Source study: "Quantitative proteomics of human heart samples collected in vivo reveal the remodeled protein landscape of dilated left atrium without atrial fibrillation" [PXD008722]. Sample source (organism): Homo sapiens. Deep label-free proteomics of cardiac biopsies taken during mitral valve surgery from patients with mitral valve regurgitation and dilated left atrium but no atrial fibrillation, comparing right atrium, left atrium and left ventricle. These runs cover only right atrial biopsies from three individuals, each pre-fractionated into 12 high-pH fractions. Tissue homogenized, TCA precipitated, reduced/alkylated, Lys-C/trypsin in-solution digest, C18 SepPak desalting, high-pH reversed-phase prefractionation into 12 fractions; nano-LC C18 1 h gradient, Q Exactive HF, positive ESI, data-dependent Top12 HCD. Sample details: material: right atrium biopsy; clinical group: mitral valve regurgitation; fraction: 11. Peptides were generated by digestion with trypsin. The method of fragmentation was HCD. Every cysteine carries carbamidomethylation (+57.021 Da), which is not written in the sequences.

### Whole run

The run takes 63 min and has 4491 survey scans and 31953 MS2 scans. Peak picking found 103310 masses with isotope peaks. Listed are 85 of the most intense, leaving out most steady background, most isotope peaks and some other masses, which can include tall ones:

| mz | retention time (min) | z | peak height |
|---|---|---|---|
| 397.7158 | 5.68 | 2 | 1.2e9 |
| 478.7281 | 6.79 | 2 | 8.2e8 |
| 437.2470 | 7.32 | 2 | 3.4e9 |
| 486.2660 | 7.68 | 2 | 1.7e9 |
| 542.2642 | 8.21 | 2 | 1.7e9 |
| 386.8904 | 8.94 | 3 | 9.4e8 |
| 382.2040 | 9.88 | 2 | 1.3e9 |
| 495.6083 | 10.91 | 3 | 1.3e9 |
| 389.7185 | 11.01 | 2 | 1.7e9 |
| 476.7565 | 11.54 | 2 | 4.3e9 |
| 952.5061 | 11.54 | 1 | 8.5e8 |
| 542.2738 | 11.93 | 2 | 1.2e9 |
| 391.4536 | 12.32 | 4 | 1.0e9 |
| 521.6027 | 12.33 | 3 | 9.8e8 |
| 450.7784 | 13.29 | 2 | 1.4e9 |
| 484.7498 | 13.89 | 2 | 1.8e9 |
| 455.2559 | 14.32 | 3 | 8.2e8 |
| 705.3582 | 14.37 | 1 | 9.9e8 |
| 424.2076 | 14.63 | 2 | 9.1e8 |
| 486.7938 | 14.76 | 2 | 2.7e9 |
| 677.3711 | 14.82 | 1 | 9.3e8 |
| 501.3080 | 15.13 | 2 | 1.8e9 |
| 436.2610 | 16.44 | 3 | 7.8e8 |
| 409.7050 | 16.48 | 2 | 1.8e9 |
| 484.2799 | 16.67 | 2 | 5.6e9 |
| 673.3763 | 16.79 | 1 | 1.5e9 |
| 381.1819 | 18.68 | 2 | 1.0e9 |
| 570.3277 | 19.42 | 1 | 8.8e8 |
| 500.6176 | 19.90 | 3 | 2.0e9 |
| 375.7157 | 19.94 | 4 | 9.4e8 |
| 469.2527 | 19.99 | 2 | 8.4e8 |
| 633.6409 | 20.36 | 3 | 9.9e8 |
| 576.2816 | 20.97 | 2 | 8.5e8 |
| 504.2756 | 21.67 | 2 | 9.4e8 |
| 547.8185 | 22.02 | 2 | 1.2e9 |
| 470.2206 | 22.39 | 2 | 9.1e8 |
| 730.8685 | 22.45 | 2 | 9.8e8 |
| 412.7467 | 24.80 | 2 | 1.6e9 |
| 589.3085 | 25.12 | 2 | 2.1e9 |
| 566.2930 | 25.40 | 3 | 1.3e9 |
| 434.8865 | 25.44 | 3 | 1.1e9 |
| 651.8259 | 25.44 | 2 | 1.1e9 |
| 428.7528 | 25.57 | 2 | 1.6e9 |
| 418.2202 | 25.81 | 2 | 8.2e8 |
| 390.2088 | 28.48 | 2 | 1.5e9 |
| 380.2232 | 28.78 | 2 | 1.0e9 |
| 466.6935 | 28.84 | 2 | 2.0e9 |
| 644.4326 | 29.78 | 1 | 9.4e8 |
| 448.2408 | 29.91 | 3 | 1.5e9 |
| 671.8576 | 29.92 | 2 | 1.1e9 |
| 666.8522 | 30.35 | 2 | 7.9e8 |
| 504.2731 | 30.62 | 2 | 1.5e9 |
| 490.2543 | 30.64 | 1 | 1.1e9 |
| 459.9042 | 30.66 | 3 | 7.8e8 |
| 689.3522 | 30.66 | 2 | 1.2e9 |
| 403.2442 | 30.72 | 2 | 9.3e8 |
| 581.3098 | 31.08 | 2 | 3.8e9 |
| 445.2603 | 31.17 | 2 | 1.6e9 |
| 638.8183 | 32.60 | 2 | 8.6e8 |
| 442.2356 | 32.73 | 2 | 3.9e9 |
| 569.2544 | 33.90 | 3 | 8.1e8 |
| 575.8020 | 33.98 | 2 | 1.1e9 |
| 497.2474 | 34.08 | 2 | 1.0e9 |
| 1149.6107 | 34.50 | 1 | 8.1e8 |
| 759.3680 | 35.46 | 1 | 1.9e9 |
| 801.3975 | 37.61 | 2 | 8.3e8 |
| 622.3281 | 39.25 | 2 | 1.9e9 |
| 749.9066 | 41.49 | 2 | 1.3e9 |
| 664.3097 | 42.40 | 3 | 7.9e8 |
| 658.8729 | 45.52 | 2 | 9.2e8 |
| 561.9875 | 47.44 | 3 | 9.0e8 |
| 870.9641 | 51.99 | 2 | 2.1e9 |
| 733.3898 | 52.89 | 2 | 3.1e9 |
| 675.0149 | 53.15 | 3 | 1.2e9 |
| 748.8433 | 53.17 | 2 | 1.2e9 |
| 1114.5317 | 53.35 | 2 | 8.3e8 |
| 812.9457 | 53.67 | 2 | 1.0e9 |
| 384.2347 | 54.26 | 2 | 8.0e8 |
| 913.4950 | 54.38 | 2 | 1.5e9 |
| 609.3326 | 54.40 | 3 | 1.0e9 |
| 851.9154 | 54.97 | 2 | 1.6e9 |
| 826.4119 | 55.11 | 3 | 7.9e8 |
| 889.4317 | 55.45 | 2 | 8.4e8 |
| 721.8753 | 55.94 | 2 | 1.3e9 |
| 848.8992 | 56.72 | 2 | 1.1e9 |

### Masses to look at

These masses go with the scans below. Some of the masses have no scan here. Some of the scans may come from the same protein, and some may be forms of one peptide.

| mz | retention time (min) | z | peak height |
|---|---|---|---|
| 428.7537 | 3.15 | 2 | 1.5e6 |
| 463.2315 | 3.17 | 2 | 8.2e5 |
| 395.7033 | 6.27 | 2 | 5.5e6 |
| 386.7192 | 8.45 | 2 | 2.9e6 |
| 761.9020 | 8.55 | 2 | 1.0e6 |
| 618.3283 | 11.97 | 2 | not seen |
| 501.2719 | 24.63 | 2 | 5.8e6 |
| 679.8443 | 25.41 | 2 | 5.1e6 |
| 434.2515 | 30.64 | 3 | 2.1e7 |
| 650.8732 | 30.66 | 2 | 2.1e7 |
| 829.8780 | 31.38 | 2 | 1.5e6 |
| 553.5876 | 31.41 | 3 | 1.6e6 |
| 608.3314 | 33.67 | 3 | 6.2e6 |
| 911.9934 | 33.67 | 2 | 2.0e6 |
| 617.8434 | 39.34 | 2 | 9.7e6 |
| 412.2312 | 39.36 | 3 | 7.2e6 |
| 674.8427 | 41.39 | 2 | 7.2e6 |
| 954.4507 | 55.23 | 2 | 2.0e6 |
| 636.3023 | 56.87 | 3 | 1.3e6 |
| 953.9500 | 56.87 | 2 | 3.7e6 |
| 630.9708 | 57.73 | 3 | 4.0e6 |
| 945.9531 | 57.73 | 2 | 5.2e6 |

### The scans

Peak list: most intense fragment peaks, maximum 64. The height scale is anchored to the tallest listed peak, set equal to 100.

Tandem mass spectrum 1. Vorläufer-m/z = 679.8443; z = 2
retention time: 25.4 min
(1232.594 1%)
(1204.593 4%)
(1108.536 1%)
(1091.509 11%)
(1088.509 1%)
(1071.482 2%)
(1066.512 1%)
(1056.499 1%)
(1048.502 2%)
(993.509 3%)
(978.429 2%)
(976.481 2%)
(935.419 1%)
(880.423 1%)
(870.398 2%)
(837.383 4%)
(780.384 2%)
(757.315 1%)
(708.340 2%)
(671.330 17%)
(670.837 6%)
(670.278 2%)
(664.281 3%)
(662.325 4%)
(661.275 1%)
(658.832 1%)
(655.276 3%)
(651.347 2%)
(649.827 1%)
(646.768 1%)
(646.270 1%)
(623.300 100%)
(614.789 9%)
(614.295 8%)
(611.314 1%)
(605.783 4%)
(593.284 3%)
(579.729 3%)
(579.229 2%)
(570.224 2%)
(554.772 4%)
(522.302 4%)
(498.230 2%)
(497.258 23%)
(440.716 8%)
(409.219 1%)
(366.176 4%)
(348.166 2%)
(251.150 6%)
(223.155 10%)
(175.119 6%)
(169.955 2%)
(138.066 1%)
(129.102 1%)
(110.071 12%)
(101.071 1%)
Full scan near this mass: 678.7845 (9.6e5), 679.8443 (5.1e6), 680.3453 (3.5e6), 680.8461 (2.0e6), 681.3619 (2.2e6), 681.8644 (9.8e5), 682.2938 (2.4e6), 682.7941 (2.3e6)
First choice: HIDGREESFRI (confidence 0.99)
Peak identities:
110.071,immonium H
223.155,a2
251.150,b2
348.166,b3-H2O
366.176,b3
497.258,y8²⁺
522.302,y4
554.772,y9²⁺
605.783,b10-NH3²⁺
611.314,y10²⁺
614.295,b10²⁺
651.347,y5
670.837,p-H2O²⁺
671.330,p-NH3²⁺
708.340,b6
780.384,y6
837.383,b7
976.481,y8-NH3
993.509,y8
1071.482,b9
1091.509,y9-NH3
1108.536,y9
1204.593,y10-NH3

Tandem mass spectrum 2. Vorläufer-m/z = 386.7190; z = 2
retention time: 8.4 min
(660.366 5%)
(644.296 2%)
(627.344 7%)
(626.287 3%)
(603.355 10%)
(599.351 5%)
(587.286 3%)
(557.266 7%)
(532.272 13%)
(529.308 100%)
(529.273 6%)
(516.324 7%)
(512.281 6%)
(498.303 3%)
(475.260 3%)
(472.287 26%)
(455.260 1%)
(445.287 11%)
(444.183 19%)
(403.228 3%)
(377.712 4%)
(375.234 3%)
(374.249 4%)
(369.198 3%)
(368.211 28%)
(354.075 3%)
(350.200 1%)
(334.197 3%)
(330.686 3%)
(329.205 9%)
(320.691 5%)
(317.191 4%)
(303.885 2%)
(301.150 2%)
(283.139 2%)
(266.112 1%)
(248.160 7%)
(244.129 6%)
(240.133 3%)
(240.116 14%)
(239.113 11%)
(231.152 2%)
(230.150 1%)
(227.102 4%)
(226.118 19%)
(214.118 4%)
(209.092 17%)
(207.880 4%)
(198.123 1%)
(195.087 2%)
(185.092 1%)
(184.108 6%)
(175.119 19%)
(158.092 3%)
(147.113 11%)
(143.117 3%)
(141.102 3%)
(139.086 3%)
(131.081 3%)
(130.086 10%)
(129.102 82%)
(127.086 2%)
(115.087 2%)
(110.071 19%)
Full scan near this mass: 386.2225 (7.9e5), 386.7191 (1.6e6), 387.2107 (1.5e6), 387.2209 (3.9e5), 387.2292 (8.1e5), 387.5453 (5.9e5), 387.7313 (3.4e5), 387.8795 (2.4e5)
First choice: DKGPSLR (confidence 0.85)
Peak identities:
158.092,y1-NH3
175.119,y1
226.118,b2-H2O
227.102,b2-NH3
244.129,b2
283.139,b3-H2O
301.150,b3
320.691,y6-NH3²⁺
329.205,y6²⁺
375.234,y3
377.712,p-H2O²⁺
455.260,y4-NH3
472.287,y4
512.281,y5-NH3
529.308,y5

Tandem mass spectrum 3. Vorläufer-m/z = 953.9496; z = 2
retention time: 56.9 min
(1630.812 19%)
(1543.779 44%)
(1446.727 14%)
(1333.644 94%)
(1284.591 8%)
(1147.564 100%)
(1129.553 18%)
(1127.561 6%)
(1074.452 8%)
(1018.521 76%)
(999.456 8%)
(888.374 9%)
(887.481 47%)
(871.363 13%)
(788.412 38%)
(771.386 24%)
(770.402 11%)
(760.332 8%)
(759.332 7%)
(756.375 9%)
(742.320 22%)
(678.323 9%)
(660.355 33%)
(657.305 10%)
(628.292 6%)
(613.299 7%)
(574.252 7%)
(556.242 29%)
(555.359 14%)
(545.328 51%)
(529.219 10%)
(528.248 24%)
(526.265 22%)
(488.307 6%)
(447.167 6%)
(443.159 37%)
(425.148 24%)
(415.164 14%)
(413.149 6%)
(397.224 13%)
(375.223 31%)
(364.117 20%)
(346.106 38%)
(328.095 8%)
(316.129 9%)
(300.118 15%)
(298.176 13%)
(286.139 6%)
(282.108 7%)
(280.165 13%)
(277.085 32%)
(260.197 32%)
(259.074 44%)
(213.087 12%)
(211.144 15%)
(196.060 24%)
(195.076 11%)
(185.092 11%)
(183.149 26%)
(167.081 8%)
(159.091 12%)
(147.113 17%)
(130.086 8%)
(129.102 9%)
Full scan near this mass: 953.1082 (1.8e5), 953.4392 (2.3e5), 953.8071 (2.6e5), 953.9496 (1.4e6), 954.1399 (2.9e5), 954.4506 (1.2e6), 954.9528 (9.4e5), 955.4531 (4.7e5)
First choice: EM[Oxidation]SPLWEMVQDGIDLK (confidence 0.99)
Peak identities:
129.102,y1-H2O
130.086,y1-NH3
147.113,y1
159.091,immonium W
167.081,int SP-H2O
183.149,int PL-CO
185.092,int SP
211.144,int PL
213.087,b2-CH4SO
259.074,b2-H2O
260.197,y2
277.085,b2
280.165,int SPL-H2O
286.139,int DGI
298.176,int SPL
300.118,b3-CH4SO
316.129,int WE
346.106,b3-H2O
364.117,b3
375.223,y3
397.224,int PLW
443.159,b4-H2O
447.167,int WEM
488.307,y4
526.265,int PLWE
545.328,y5
556.242,b5-H2O
574.252,b5
657.305,int PLWEM
660.355,y6
742.320,b6-H2O
756.375,int PLWEMV
760.332,b6
770.402,y7-H2O
771.386,y7-NH3
788.412,y7
871.363,b7-H2O
887.481,y8
1018.521,y9
1129.553,y10-H2O
1147.564,y10
1333.644,y11
1446.727,y12
1543.779,y13
1630.812,y14

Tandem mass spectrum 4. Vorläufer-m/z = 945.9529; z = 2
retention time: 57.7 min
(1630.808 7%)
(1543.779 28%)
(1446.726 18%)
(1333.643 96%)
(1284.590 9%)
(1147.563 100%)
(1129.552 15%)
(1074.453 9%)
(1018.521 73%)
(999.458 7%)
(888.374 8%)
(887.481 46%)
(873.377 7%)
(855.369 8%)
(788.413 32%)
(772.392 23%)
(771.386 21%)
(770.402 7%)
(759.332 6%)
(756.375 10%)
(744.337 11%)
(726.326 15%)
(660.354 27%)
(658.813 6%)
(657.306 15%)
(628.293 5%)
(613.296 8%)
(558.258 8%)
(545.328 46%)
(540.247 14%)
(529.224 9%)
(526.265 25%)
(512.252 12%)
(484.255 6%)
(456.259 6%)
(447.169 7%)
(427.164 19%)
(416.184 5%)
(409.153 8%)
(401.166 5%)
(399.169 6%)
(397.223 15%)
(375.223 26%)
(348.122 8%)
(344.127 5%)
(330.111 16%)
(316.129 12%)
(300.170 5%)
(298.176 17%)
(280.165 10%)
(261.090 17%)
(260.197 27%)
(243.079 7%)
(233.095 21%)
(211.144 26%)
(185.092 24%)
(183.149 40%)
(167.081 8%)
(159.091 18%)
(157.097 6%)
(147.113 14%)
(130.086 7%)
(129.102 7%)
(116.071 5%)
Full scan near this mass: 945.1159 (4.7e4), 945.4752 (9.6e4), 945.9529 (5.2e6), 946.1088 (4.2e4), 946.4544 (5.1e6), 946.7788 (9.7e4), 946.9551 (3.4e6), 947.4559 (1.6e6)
Relative to scan 3, this peptide measures about 15.99 Da lighter. Shared peaks include that scan's y7, y8, y9, y10, y11, y12, y13 and y14. Shifted by that mass: that scan's b2 to 261.090, b3 to 348.122, b5 to 558.258, b6 to 744.337.
First choice: EMSPLWEMVQDGIDLK (confidence 0.99)
Peak identities:
129.102,y1-H2O
130.086,y1-NH3
147.113,y1
157.097,int SP-CO
159.091,immonium W
167.081,int SP-H2O
183.149,int PL-CO
185.092,int SP
211.144,int PL
233.095,a2
243.079,b2-H2O
260.197,y2
261.090,b2
280.165,int SPL-H2O
298.176,int SPL
300.170,int LW
316.129,int WE
330.111,b3-H2O
348.122,b3
375.223,y3
397.223,int PLW
401.166,int DGID
427.164,b4-H2O
447.169,int WEM
484.255,int SPLW
526.265,int PLWE
540.247,b5-H2O
545.328,y5
558.258,b5
657.306,int PLWEM
658.813,y11-NH3²⁺
660.354,y6
726.326,b6-H2O
744.337,b6
756.375,int PLWEMV
770.402,y7-H2O
771.386,y7-NH3
772.392,y13²⁺
788.413,y7
855.369,b7-H2O
873.377,b7
887.481,y8
1018.521,y9
1129.552,y10-H2O
1147.563,y10
1333.643,y11
1446.726,y12
1543.779,y13
1630.808,y14

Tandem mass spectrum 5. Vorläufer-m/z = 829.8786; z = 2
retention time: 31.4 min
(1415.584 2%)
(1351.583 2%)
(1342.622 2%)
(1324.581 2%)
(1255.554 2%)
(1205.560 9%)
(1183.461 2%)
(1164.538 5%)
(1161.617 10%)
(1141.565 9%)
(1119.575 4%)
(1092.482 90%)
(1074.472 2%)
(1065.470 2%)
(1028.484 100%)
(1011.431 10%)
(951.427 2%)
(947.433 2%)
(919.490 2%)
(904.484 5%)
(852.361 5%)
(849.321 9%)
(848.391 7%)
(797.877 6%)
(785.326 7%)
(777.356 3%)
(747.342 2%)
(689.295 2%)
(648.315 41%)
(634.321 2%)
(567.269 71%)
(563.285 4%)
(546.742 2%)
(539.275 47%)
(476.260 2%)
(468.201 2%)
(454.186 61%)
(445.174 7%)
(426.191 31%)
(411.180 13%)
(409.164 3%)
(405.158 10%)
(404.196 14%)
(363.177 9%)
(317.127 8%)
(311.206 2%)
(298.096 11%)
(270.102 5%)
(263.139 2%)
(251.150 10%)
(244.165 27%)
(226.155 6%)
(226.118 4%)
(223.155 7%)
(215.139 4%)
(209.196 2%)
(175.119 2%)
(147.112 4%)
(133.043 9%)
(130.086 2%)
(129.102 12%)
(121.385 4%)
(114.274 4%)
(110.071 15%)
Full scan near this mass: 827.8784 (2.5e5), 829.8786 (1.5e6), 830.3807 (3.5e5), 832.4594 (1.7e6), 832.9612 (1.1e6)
First choice: GVCHIPM[Oxidation]AEPFCPK (confidence 0.99)
Peak identities:
110.071,immonium H
129.102,a2
130.086,y1-NH3
133.043,immonium C(cam)
147.112,y1
223.155,int HI-CO
226.155,y2-H2O
244.165,y2
251.150,int HI
270.102,int CH-CO
298.096,int CH
317.127,b3
404.196,y3
405.158,int PFC
411.180,int CHI
426.191,a4
445.174,int PM[Oxidation]AE
454.186,b4
539.275,a5
546.742,y9²⁺
567.269,b5
648.315,y5
689.295,int PM[Oxidation]AEPF
777.356,y6
797.877,p-CH4SO²⁺
848.391,y7
947.433,b9-CH4SO
1011.431,b9
1028.484,y9-CH4SO
1074.472,y9-H2O
1092.482,y9
1141.565,y10-CH4SO
1205.560,y10
1255.554,b11
1342.622,y11
1351.583,b12-CH4SO
1415.584,b12

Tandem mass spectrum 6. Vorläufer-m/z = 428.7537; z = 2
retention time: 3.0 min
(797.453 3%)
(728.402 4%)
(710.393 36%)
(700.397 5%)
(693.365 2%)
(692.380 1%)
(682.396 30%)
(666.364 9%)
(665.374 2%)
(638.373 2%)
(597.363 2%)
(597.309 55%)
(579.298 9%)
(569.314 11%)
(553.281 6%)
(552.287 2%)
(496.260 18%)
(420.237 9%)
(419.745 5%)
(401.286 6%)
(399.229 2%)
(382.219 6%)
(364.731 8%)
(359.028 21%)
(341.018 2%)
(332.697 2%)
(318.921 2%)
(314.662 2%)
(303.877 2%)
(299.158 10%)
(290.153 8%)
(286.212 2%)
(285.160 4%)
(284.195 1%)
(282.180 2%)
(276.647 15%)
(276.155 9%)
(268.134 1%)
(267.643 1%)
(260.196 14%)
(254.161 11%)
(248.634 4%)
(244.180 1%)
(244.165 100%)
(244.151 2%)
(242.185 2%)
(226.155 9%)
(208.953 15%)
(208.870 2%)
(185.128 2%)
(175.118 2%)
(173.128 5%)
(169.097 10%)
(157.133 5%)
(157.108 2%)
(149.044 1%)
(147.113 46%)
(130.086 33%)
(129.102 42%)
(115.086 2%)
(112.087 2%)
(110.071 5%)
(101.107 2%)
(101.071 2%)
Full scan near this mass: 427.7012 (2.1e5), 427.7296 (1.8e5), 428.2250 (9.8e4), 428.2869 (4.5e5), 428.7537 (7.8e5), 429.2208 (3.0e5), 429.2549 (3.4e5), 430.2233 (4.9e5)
First choice: RPQNTLK (confidence 0.99)
Peak identities:
101.071,immonium Q
101.107,immonium K
112.087,immonium R-NH3
129.102,y1-H2O
130.086,y1-NH3
147.113,y1
242.185,y2-H2O
248.634,b4²⁺
254.161,b2
260.196,y2
290.153,b5-H2O²⁺
299.158,b5²⁺
382.219,b3
419.745,p-H2O²⁺
420.237,p-NH3²⁺
496.260,b4
569.314,a5
579.298,b5-H2O
597.309,b5
682.396,a6
692.380,b6-H2O
693.365,b6-NH3
700.397,y6
710.393,b6

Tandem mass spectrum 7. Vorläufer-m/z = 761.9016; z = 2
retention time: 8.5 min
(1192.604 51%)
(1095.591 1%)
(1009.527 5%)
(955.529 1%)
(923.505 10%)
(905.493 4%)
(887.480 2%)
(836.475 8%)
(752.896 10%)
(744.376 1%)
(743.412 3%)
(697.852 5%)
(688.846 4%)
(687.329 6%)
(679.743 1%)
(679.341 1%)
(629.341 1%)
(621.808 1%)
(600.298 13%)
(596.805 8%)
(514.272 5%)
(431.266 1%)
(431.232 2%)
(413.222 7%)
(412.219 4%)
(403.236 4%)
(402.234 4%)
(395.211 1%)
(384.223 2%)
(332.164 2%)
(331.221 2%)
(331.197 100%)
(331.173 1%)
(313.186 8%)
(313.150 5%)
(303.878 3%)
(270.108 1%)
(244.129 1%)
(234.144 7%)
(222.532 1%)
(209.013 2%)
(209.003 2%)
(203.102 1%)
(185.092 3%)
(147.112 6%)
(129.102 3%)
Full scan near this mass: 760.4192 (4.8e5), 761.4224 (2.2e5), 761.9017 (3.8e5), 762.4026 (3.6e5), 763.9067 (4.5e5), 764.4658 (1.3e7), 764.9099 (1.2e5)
First choice: AANRTPPKSPGDPSK (confidence 0.99)
Peak identities:
129.102,y1-H2O
147.112,y1
185.092,int SP
234.144,y2
270.108,int PGD
313.186,y3-H2O
331.197,y3
395.211,b4-H2O
413.222,b4
514.272,b5
596.805,b12²⁺
600.298,y6
687.329,y7
688.846,b14²⁺
752.896,p-H2O²⁺
836.475,b8
905.493,b9-H2O
923.505,b9
1009.527,y10
1192.604,b12

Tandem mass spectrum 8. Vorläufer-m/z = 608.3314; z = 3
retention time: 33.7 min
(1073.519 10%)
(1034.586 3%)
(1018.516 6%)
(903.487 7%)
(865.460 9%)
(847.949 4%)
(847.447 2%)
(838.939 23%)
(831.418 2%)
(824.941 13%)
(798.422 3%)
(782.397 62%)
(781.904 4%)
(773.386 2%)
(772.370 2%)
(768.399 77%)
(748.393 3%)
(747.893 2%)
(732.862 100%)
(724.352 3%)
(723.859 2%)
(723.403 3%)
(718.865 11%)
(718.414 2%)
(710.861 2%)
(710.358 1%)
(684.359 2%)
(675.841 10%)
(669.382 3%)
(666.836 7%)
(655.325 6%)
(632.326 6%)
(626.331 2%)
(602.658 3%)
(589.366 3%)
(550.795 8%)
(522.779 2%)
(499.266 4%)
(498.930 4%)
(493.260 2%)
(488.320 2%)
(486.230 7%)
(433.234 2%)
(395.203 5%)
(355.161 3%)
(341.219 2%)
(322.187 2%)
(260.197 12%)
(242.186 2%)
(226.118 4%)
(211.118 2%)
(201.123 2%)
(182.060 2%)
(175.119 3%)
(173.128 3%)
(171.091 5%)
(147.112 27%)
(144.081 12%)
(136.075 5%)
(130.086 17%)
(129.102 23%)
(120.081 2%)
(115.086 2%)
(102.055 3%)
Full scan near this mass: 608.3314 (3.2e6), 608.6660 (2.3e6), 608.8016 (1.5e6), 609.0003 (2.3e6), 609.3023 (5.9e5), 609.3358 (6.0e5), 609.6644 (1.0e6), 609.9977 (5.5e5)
First choice: AREEFRPTIYSNVIK (confidence 0.99)
Peak identities:
102.055,immonium E
120.081,immonium F
129.102,y1-H2O
130.086,y1-NH3
136.075,immonium Y
147.112,y1
211.118,b2-NH3
242.186,y2-H2O
260.197,y2
395.203,b6²⁺
486.230,b4
550.795,b9²⁺
602.658,p-NH3³⁺
632.326,b10²⁺
666.836,b11-H2O²⁺
669.382,y11²⁺
675.841,b11²⁺
723.403,y6
723.859,b12-H2O²⁺
724.352,b12-NH3²⁺
732.862,b12²⁺
772.370,b6-NH3
773.386,b13-H2O²⁺
782.397,b13²⁺
798.422,y13²⁺
838.939,b14²⁺
1034.586,y9

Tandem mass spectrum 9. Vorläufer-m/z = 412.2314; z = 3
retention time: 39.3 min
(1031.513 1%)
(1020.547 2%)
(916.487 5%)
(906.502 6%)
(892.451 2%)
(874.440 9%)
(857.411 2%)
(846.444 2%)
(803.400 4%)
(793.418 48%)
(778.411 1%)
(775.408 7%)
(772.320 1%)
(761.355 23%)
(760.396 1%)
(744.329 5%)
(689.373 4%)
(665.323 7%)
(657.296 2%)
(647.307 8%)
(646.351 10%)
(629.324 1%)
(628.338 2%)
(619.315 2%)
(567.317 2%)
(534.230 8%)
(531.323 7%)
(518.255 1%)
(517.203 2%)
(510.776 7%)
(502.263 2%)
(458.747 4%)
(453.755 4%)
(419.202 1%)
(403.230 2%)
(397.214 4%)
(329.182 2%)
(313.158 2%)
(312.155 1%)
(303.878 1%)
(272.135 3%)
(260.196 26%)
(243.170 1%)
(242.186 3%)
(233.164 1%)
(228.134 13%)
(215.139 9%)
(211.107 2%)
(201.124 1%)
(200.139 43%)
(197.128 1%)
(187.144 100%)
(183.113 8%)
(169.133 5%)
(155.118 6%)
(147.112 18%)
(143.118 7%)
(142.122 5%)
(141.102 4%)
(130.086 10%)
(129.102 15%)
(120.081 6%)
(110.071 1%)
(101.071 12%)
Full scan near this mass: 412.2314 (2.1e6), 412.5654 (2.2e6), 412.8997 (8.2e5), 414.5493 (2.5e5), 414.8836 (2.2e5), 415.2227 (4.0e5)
First choice: TLNIFDRDLK (confidence 0.99)
Peak identities:
120.081,immonium F
129.102,y1-H2O
130.086,y1-NH3
147.112,y1
187.144,a2
197.128,b2-H2O
200.139,int LN-CO
215.139,b2
228.134,int LN
242.186,y2-H2O
243.170,y2-NH3
260.196,y2
272.135,int DR
312.155,b3-NH3
329.182,b3
397.214,y6²⁺
419.202,int FDR
453.755,y7²⁺
502.263,y8-NH3²⁺
510.776,y8²⁺
531.323,y4
534.230,int FDRD
567.317,y9²⁺
628.338,y5-H2O
629.324,y5-NH3
646.351,y5
775.408,y6-H2O
793.418,y6
906.502,y7
1020.547,y8

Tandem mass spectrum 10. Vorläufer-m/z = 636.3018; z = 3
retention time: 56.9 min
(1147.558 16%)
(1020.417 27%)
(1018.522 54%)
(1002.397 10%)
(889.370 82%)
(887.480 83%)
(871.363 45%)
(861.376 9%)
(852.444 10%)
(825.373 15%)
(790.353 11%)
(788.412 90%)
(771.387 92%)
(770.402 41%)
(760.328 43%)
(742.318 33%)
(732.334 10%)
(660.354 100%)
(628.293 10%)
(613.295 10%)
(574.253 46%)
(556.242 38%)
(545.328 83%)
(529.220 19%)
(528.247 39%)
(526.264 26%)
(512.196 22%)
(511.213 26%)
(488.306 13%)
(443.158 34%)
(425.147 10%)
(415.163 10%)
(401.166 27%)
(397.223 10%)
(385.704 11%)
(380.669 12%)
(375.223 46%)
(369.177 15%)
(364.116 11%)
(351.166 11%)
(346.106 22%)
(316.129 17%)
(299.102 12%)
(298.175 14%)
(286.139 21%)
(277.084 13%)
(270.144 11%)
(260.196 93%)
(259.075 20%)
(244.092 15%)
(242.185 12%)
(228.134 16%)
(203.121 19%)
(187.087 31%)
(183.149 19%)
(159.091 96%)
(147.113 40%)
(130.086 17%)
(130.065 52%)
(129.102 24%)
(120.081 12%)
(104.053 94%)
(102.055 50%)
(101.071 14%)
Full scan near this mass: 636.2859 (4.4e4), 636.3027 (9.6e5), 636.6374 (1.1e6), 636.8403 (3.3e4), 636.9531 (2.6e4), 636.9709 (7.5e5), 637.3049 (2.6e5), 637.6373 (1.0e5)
Same neutral mass as scan 3, in a different charge state and at about the same time. Recurring here: that scan's y3, y4, y5, y6, y7, y8, y9 and y10.
First choice: EM[Oxidation]SPLWEMVQDGIDLK (confidence 0.99)
Peak identities:
101.071,immonium Q
102.055,a1
104.053,immonium M
129.102,y1-H2O
130.086,y1-NH3
147.113,y1
159.091,immonium W
228.134,int VQ
242.185,y2-H2O
244.092,int QD
259.075,b2-H2O
260.196,y2
277.084,b2
286.139,int DGI
298.175,int SPL
316.129,int WE
346.106,b3-H2O
364.116,b3
375.223,y3
385.704,y7-H2O²⁺
397.223,int PLW
401.166,int DGID
443.158,b4-H2O
488.306,y4
526.264,int PLWE
545.328,y5
556.242,b5-H2O
574.253,b5
660.354,y6
732.334,a6
742.318,b6-H2O
760.328,b6
770.402,y7-H2O
771.387,y7-NH3
788.412,y7
825.373,b7-CH4SO
861.376,a7
871.363,b7-H2O
887.480,y8
889.370,b7
1002.397,b8-H2O
1018.522,y9
1020.417,b8
1147.558,y10

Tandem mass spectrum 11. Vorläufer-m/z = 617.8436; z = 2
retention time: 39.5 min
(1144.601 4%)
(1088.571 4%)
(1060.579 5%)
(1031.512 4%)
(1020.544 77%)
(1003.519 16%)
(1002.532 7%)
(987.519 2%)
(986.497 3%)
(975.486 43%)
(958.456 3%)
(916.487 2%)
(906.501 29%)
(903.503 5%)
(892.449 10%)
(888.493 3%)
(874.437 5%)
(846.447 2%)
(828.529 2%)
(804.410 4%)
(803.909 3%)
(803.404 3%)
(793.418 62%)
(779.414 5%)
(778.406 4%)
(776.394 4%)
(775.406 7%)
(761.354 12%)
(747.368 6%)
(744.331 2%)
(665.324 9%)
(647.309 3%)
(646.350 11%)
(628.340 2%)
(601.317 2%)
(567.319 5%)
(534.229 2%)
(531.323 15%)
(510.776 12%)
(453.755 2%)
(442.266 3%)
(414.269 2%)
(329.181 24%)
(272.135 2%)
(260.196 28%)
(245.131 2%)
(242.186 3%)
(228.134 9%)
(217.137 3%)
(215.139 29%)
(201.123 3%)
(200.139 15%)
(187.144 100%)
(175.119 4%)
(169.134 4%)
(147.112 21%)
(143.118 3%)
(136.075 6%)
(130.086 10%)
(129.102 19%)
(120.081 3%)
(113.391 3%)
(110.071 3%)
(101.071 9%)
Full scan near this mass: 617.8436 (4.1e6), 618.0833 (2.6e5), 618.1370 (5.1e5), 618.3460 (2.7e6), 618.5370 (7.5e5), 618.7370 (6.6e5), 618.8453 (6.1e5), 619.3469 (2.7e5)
Same neutral mass as scan 9, in a different charge state and at about the same time. The peaks in common include scan 9's y4, y5, y6, y7, y7²⁺, y8, y8²⁺ and y9²⁺.
First choice: TLNIFDRDLK (confidence 0.99)
Peak identities:
120.081,immonium F
129.102,y1-H2O
130.086,y1-NH3
147.112,y1
187.144,a2
200.139,int LN-CO
215.139,b2
228.134,int LN
242.186,y2-H2O
260.196,y2
272.135,int DR
329.181,b3
414.269,a4
442.266,b4
453.755,y7²⁺
510.776,y8²⁺
531.323,y4
534.229,int FDRD
567.319,y9²⁺
628.340,y5-H2O
646.350,y5
775.406,y6-H2O
776.394,y6-NH3
793.418,y6
888.493,y7-H2O
906.501,y7
958.456,b8-NH3
975.486,b8
1002.532,y8-H2O
1003.519,y8-NH3
1020.544,y8
1060.579,a9
1088.571,b9

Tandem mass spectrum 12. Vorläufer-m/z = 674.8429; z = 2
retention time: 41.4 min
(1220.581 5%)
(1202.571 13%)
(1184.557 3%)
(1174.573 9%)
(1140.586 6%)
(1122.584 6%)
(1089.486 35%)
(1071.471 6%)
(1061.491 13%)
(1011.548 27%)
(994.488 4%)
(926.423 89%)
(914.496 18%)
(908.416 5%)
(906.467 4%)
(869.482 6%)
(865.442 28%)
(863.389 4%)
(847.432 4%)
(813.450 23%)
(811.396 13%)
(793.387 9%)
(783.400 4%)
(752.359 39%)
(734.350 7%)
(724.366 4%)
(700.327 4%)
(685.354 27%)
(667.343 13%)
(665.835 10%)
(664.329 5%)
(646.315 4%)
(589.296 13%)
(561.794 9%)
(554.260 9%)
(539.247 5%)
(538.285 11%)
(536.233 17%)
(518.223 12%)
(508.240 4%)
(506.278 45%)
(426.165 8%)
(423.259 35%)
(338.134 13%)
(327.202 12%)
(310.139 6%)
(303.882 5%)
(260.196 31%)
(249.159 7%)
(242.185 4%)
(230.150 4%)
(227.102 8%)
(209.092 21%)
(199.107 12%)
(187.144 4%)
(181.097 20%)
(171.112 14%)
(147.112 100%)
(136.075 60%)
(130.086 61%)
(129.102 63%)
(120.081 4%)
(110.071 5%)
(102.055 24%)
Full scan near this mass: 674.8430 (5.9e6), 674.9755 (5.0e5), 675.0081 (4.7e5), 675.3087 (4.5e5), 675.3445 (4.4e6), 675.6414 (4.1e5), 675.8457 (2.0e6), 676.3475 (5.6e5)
First choice: [Gln->pyro-Glu]-QPEPTKFDYLK (confidence 0.99)
Peak identities:
102.055,immonium E
120.081,immonium F
129.102,y1-H2O
130.086,y1-NH3
136.075,immonium Y
147.112,y1
171.112,int PT-CO
181.097,a2
199.107,int PT
209.092,b2
227.102,int PE
230.150,int TK
242.185,y2-H2O
260.196,y2
310.139,a3
327.202,int PTK
338.134,b3
423.259,y3
426.165,int FDY
506.278,y8²⁺
508.240,a5
518.223,b5-H2O
536.233,b5
538.285,y4
539.247,int FDYL
554.260,int KFDY
561.794,y9-H2O²⁺
589.296,int PTKFD
646.315,b6-H2O
664.329,b6
665.835,p-H2O²⁺
667.343,y5-H2O
685.354,y5
752.359,int PTKFDY
783.400,a7
793.387,b7-H2O
811.396,b7
813.450,y6
908.416,b8-H2O
914.496,y7
926.423,b8
1011.548,y8
1061.491,a9
1071.471,b9-H2O
1089.486,b9
1122.584,y9-H2O
1140.586,y9
1174.573,a10
1184.557,b10-H2O
1202.571,b10

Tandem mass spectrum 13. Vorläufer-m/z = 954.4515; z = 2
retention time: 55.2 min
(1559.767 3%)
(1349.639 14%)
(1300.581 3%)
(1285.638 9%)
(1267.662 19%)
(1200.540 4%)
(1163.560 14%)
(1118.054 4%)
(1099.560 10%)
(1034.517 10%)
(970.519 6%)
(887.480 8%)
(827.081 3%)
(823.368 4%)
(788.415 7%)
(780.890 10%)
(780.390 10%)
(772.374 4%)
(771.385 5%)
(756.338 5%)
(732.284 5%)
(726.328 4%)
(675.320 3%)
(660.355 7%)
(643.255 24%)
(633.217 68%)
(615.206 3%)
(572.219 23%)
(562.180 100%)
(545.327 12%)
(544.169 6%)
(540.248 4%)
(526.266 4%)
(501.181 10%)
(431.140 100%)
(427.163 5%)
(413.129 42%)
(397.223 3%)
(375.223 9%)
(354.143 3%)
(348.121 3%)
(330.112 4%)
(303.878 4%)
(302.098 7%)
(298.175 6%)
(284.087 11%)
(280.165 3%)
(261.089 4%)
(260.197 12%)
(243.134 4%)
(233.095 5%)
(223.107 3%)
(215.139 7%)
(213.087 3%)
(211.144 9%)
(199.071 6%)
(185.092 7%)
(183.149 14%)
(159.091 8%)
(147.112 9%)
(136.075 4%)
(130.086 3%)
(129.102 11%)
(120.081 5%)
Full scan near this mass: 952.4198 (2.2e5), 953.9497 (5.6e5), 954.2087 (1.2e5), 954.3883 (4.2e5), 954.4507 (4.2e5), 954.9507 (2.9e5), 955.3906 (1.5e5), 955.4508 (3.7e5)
First choice: EMSPLWEM[Oxidation]VQDGIDLK at M+1 (confidence 0.99)
Peak identities:
129.102,y1-H2O
130.086,y1-NH3
147.112,y1
159.091,immonium W
233.095,a2
260.197,y2
261.089,b2
280.165,int SPL-H2O
298.175,int SPL
330.112,b3-H2O
348.121,b3
375.223,y3
397.223,int PLW
427.163,b4-H2O
526.266,int PLWE
540.248,b5-H2O
545.327,y5
660.355,y6
675.320,y11²⁺
726.328,b6-H2O
771.385,y7-NH3
780.390,y13²⁺
780.890,y13²⁺ isotope
788.415,y7
887.480,y8
970.519,y9-CH4SO
1034.517,y9
1099.560,y10-CH4SO
1163.560,y10
1285.638,y11-CH4SO
1349.639,y11
1559.767,y13

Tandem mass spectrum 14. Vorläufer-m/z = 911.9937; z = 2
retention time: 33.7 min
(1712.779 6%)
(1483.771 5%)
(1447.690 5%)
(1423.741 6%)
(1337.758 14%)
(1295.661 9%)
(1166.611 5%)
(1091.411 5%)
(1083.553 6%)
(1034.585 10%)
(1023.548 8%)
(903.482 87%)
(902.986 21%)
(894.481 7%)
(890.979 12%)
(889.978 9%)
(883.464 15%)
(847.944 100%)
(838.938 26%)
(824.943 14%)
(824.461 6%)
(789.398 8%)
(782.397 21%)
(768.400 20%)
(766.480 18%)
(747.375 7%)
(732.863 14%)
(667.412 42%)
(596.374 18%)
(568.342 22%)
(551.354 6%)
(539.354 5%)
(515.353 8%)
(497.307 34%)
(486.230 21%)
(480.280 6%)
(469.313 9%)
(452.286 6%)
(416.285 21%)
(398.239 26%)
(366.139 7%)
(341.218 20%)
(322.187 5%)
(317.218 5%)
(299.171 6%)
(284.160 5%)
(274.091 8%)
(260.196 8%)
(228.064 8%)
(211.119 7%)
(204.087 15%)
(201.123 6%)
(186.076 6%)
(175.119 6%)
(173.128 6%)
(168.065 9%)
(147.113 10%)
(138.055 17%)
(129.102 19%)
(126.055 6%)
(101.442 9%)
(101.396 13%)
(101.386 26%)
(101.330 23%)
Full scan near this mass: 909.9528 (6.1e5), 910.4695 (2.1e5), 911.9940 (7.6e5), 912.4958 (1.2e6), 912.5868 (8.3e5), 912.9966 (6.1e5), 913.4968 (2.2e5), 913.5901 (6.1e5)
The same neutral mass as scan 8, at another charge and at about the same time. The peaks in common include that scan's b4, b12²⁺, b13²⁺, b14²⁺, y1, y2 and y9.
First choice: AREEFRPTIYSNVIK (confidence 0.90)
Peak identities:
129.102,y1-H2O
147.113,y1
211.119,b2-NH3
260.196,y2
486.230,b4
732.863,b12²⁺
782.397,b13²⁺
789.398,b6
838.938,b14²⁺
902.986,p-H2O²⁺
903.482,p-NH3²⁺
1034.585,y9
1083.553,b9-NH3
1337.758,y11
1447.690,b12-NH3

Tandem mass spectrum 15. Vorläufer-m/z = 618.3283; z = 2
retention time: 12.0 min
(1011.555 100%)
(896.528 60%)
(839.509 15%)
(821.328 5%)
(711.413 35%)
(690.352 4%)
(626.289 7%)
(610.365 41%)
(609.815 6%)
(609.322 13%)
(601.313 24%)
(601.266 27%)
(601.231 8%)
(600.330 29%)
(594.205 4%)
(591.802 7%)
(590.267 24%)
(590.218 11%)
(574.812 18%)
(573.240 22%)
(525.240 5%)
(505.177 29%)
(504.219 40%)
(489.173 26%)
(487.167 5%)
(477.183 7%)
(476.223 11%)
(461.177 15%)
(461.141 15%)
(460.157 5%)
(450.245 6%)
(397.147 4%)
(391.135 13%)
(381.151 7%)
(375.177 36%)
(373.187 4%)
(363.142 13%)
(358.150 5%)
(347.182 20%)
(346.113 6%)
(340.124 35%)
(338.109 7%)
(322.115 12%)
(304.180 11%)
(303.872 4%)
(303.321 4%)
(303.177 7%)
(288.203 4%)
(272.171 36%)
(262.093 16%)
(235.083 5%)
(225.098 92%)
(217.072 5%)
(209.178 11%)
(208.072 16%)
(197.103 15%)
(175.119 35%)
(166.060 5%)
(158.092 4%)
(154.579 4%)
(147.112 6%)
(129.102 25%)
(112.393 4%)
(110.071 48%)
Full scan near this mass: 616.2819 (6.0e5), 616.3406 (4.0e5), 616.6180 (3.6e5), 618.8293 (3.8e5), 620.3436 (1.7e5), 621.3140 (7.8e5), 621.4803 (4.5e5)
First choice: SHDGKTPQLPR (confidence 0.99)
Peak identities:
110.071,immonium H
158.092,y1-NH3
175.119,y1
197.103,a2
225.098,b2
272.171,y2
322.115,b3-H2O
340.124,b3
397.147,b4
525.240,b5
574.812,y10²⁺
609.322,p-H2O²⁺
609.815,p-NH3²⁺
610.365,y5
626.289,b6
711.413,y6
839.509,y7
896.528,y8
1011.555,y9

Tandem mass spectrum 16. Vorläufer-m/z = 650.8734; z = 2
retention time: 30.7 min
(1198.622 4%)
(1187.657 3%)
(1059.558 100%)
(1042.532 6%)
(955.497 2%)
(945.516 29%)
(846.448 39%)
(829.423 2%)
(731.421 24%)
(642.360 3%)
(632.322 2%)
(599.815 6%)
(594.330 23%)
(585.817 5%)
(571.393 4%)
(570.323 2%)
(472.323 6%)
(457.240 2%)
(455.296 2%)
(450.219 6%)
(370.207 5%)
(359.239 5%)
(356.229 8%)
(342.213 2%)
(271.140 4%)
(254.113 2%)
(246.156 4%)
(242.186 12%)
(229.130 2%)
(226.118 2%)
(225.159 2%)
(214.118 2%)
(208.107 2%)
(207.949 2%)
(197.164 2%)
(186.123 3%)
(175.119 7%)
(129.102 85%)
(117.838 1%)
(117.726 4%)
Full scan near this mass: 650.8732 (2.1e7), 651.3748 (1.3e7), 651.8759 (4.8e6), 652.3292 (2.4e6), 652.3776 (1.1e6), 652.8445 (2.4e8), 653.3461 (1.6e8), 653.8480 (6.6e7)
First choice: IKNVDCVLLAR (confidence 0.99)
Peak identities:
175.119,y1
186.123,int NV-CO
214.118,int NV
225.159,b2-NH3
229.130,y2-NH3
242.186,b2
246.156,y2
342.213,y3-NH3
356.229,b3
359.239,y3
455.296,b4
457.240,int KNVD
472.323,y4
570.323,b5
571.393,y5
585.817,y10-NH3²⁺
594.330,y10²⁺
642.360,p-NH3²⁺
731.421,y6
829.423,b7
846.448,y7
945.516,y8
1042.532,y9-NH3
1059.558,y9
1187.657,y10

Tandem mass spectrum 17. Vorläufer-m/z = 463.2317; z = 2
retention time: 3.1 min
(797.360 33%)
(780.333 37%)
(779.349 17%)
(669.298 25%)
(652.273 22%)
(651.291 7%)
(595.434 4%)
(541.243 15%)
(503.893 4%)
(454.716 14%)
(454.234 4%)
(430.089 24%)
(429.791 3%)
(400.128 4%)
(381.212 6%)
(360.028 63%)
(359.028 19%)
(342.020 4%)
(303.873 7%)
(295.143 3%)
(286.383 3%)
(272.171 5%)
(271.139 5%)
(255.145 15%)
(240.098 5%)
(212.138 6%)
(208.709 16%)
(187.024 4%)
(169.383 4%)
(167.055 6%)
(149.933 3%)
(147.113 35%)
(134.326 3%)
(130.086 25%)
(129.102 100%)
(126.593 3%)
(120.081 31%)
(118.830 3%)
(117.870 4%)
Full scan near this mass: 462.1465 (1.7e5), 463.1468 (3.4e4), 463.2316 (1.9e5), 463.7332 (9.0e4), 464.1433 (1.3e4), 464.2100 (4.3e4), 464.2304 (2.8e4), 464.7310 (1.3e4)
First choice: KQQCSFK (confidence 0.99)
Peak identities:
120.081,immonium F
129.102,y1-H2O
130.086,y1-NH3
147.113,y1
381.212,y3
454.716,p-NH3²⁺
541.243,y4
651.291,y5-H2O
652.273,y5-NH3
669.298,y5
779.349,b6
780.333,y6-NH3
797.360,y6

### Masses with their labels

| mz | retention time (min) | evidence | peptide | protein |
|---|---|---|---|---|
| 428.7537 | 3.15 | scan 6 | RPQNTLK | DGKZ |
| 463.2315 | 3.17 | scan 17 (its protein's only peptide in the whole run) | KQQCSFK | SEMA4B (rests on one peptide) |
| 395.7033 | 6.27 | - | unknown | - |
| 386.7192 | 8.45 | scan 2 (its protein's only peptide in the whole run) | DKGPSLR | SBF1 (rests on one peptide) |
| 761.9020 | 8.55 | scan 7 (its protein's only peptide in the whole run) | AANRTPPKSPGDPSK | TPPP (rests on one peptide) |
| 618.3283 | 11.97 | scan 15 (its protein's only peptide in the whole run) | SHDGKTPQLPR | MYEF2 (rests on one peptide) |
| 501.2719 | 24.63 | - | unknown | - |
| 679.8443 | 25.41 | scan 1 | HIDGREESFRI | BCKDK |
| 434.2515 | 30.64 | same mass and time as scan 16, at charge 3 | IKNVDCVLLAR | MTAP |
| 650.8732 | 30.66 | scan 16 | IKNVDCVLLAR | MTAP |
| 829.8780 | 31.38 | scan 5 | GVCHIPM[Oxidation]AEPFCPK | MTAP |
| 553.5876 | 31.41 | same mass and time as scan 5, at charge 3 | GVCHIPM[Oxidation]AEPFCPK | MTAP |
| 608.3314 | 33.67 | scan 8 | AREEFRPTIYSNVIK | GNA13 |
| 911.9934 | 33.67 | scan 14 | AREEFRPTIYSNVIK | GNA13 |
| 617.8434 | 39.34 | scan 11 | TLNIFDRDLK | NDUFAF5 |
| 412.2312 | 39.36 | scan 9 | TLNIFDRDLK | NDUFAF5 |
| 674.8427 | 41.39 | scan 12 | [Gln->pyro-Glu]-QPEPTKFDYLK | NDUFAF5 |
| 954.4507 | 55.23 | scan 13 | EMSPLWEM[Oxidation]VQDGIDLK at M+1 | NFS1 |
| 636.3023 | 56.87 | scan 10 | EM[Oxidation]SPLWEMVQDGIDLK | NFS1 |
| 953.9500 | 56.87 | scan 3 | EM[Oxidation]SPLWEMVQDGIDLK | NFS1 |
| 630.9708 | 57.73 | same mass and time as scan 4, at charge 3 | EMSPLWEMVQDGIDLK | NFS1 |
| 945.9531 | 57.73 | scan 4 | EMSPLWEMVQDGIDLK | NFS1 |

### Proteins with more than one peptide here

- Scans 5 and 16: 2 peptides of S-methyl-5'-thioadenosine phosphorylase (MTAP, Q13126). These scans cover residues 50-60 and 134-147 of its 283 residues.
- Scans 9, 11 and 12: 2 peptides of Arginine-hydroxylase NDUFAF5, mitochondrial (NDUFAF5, Q5TEU4). These scans cover residues 43-52 and 62-72 of its 345 residues.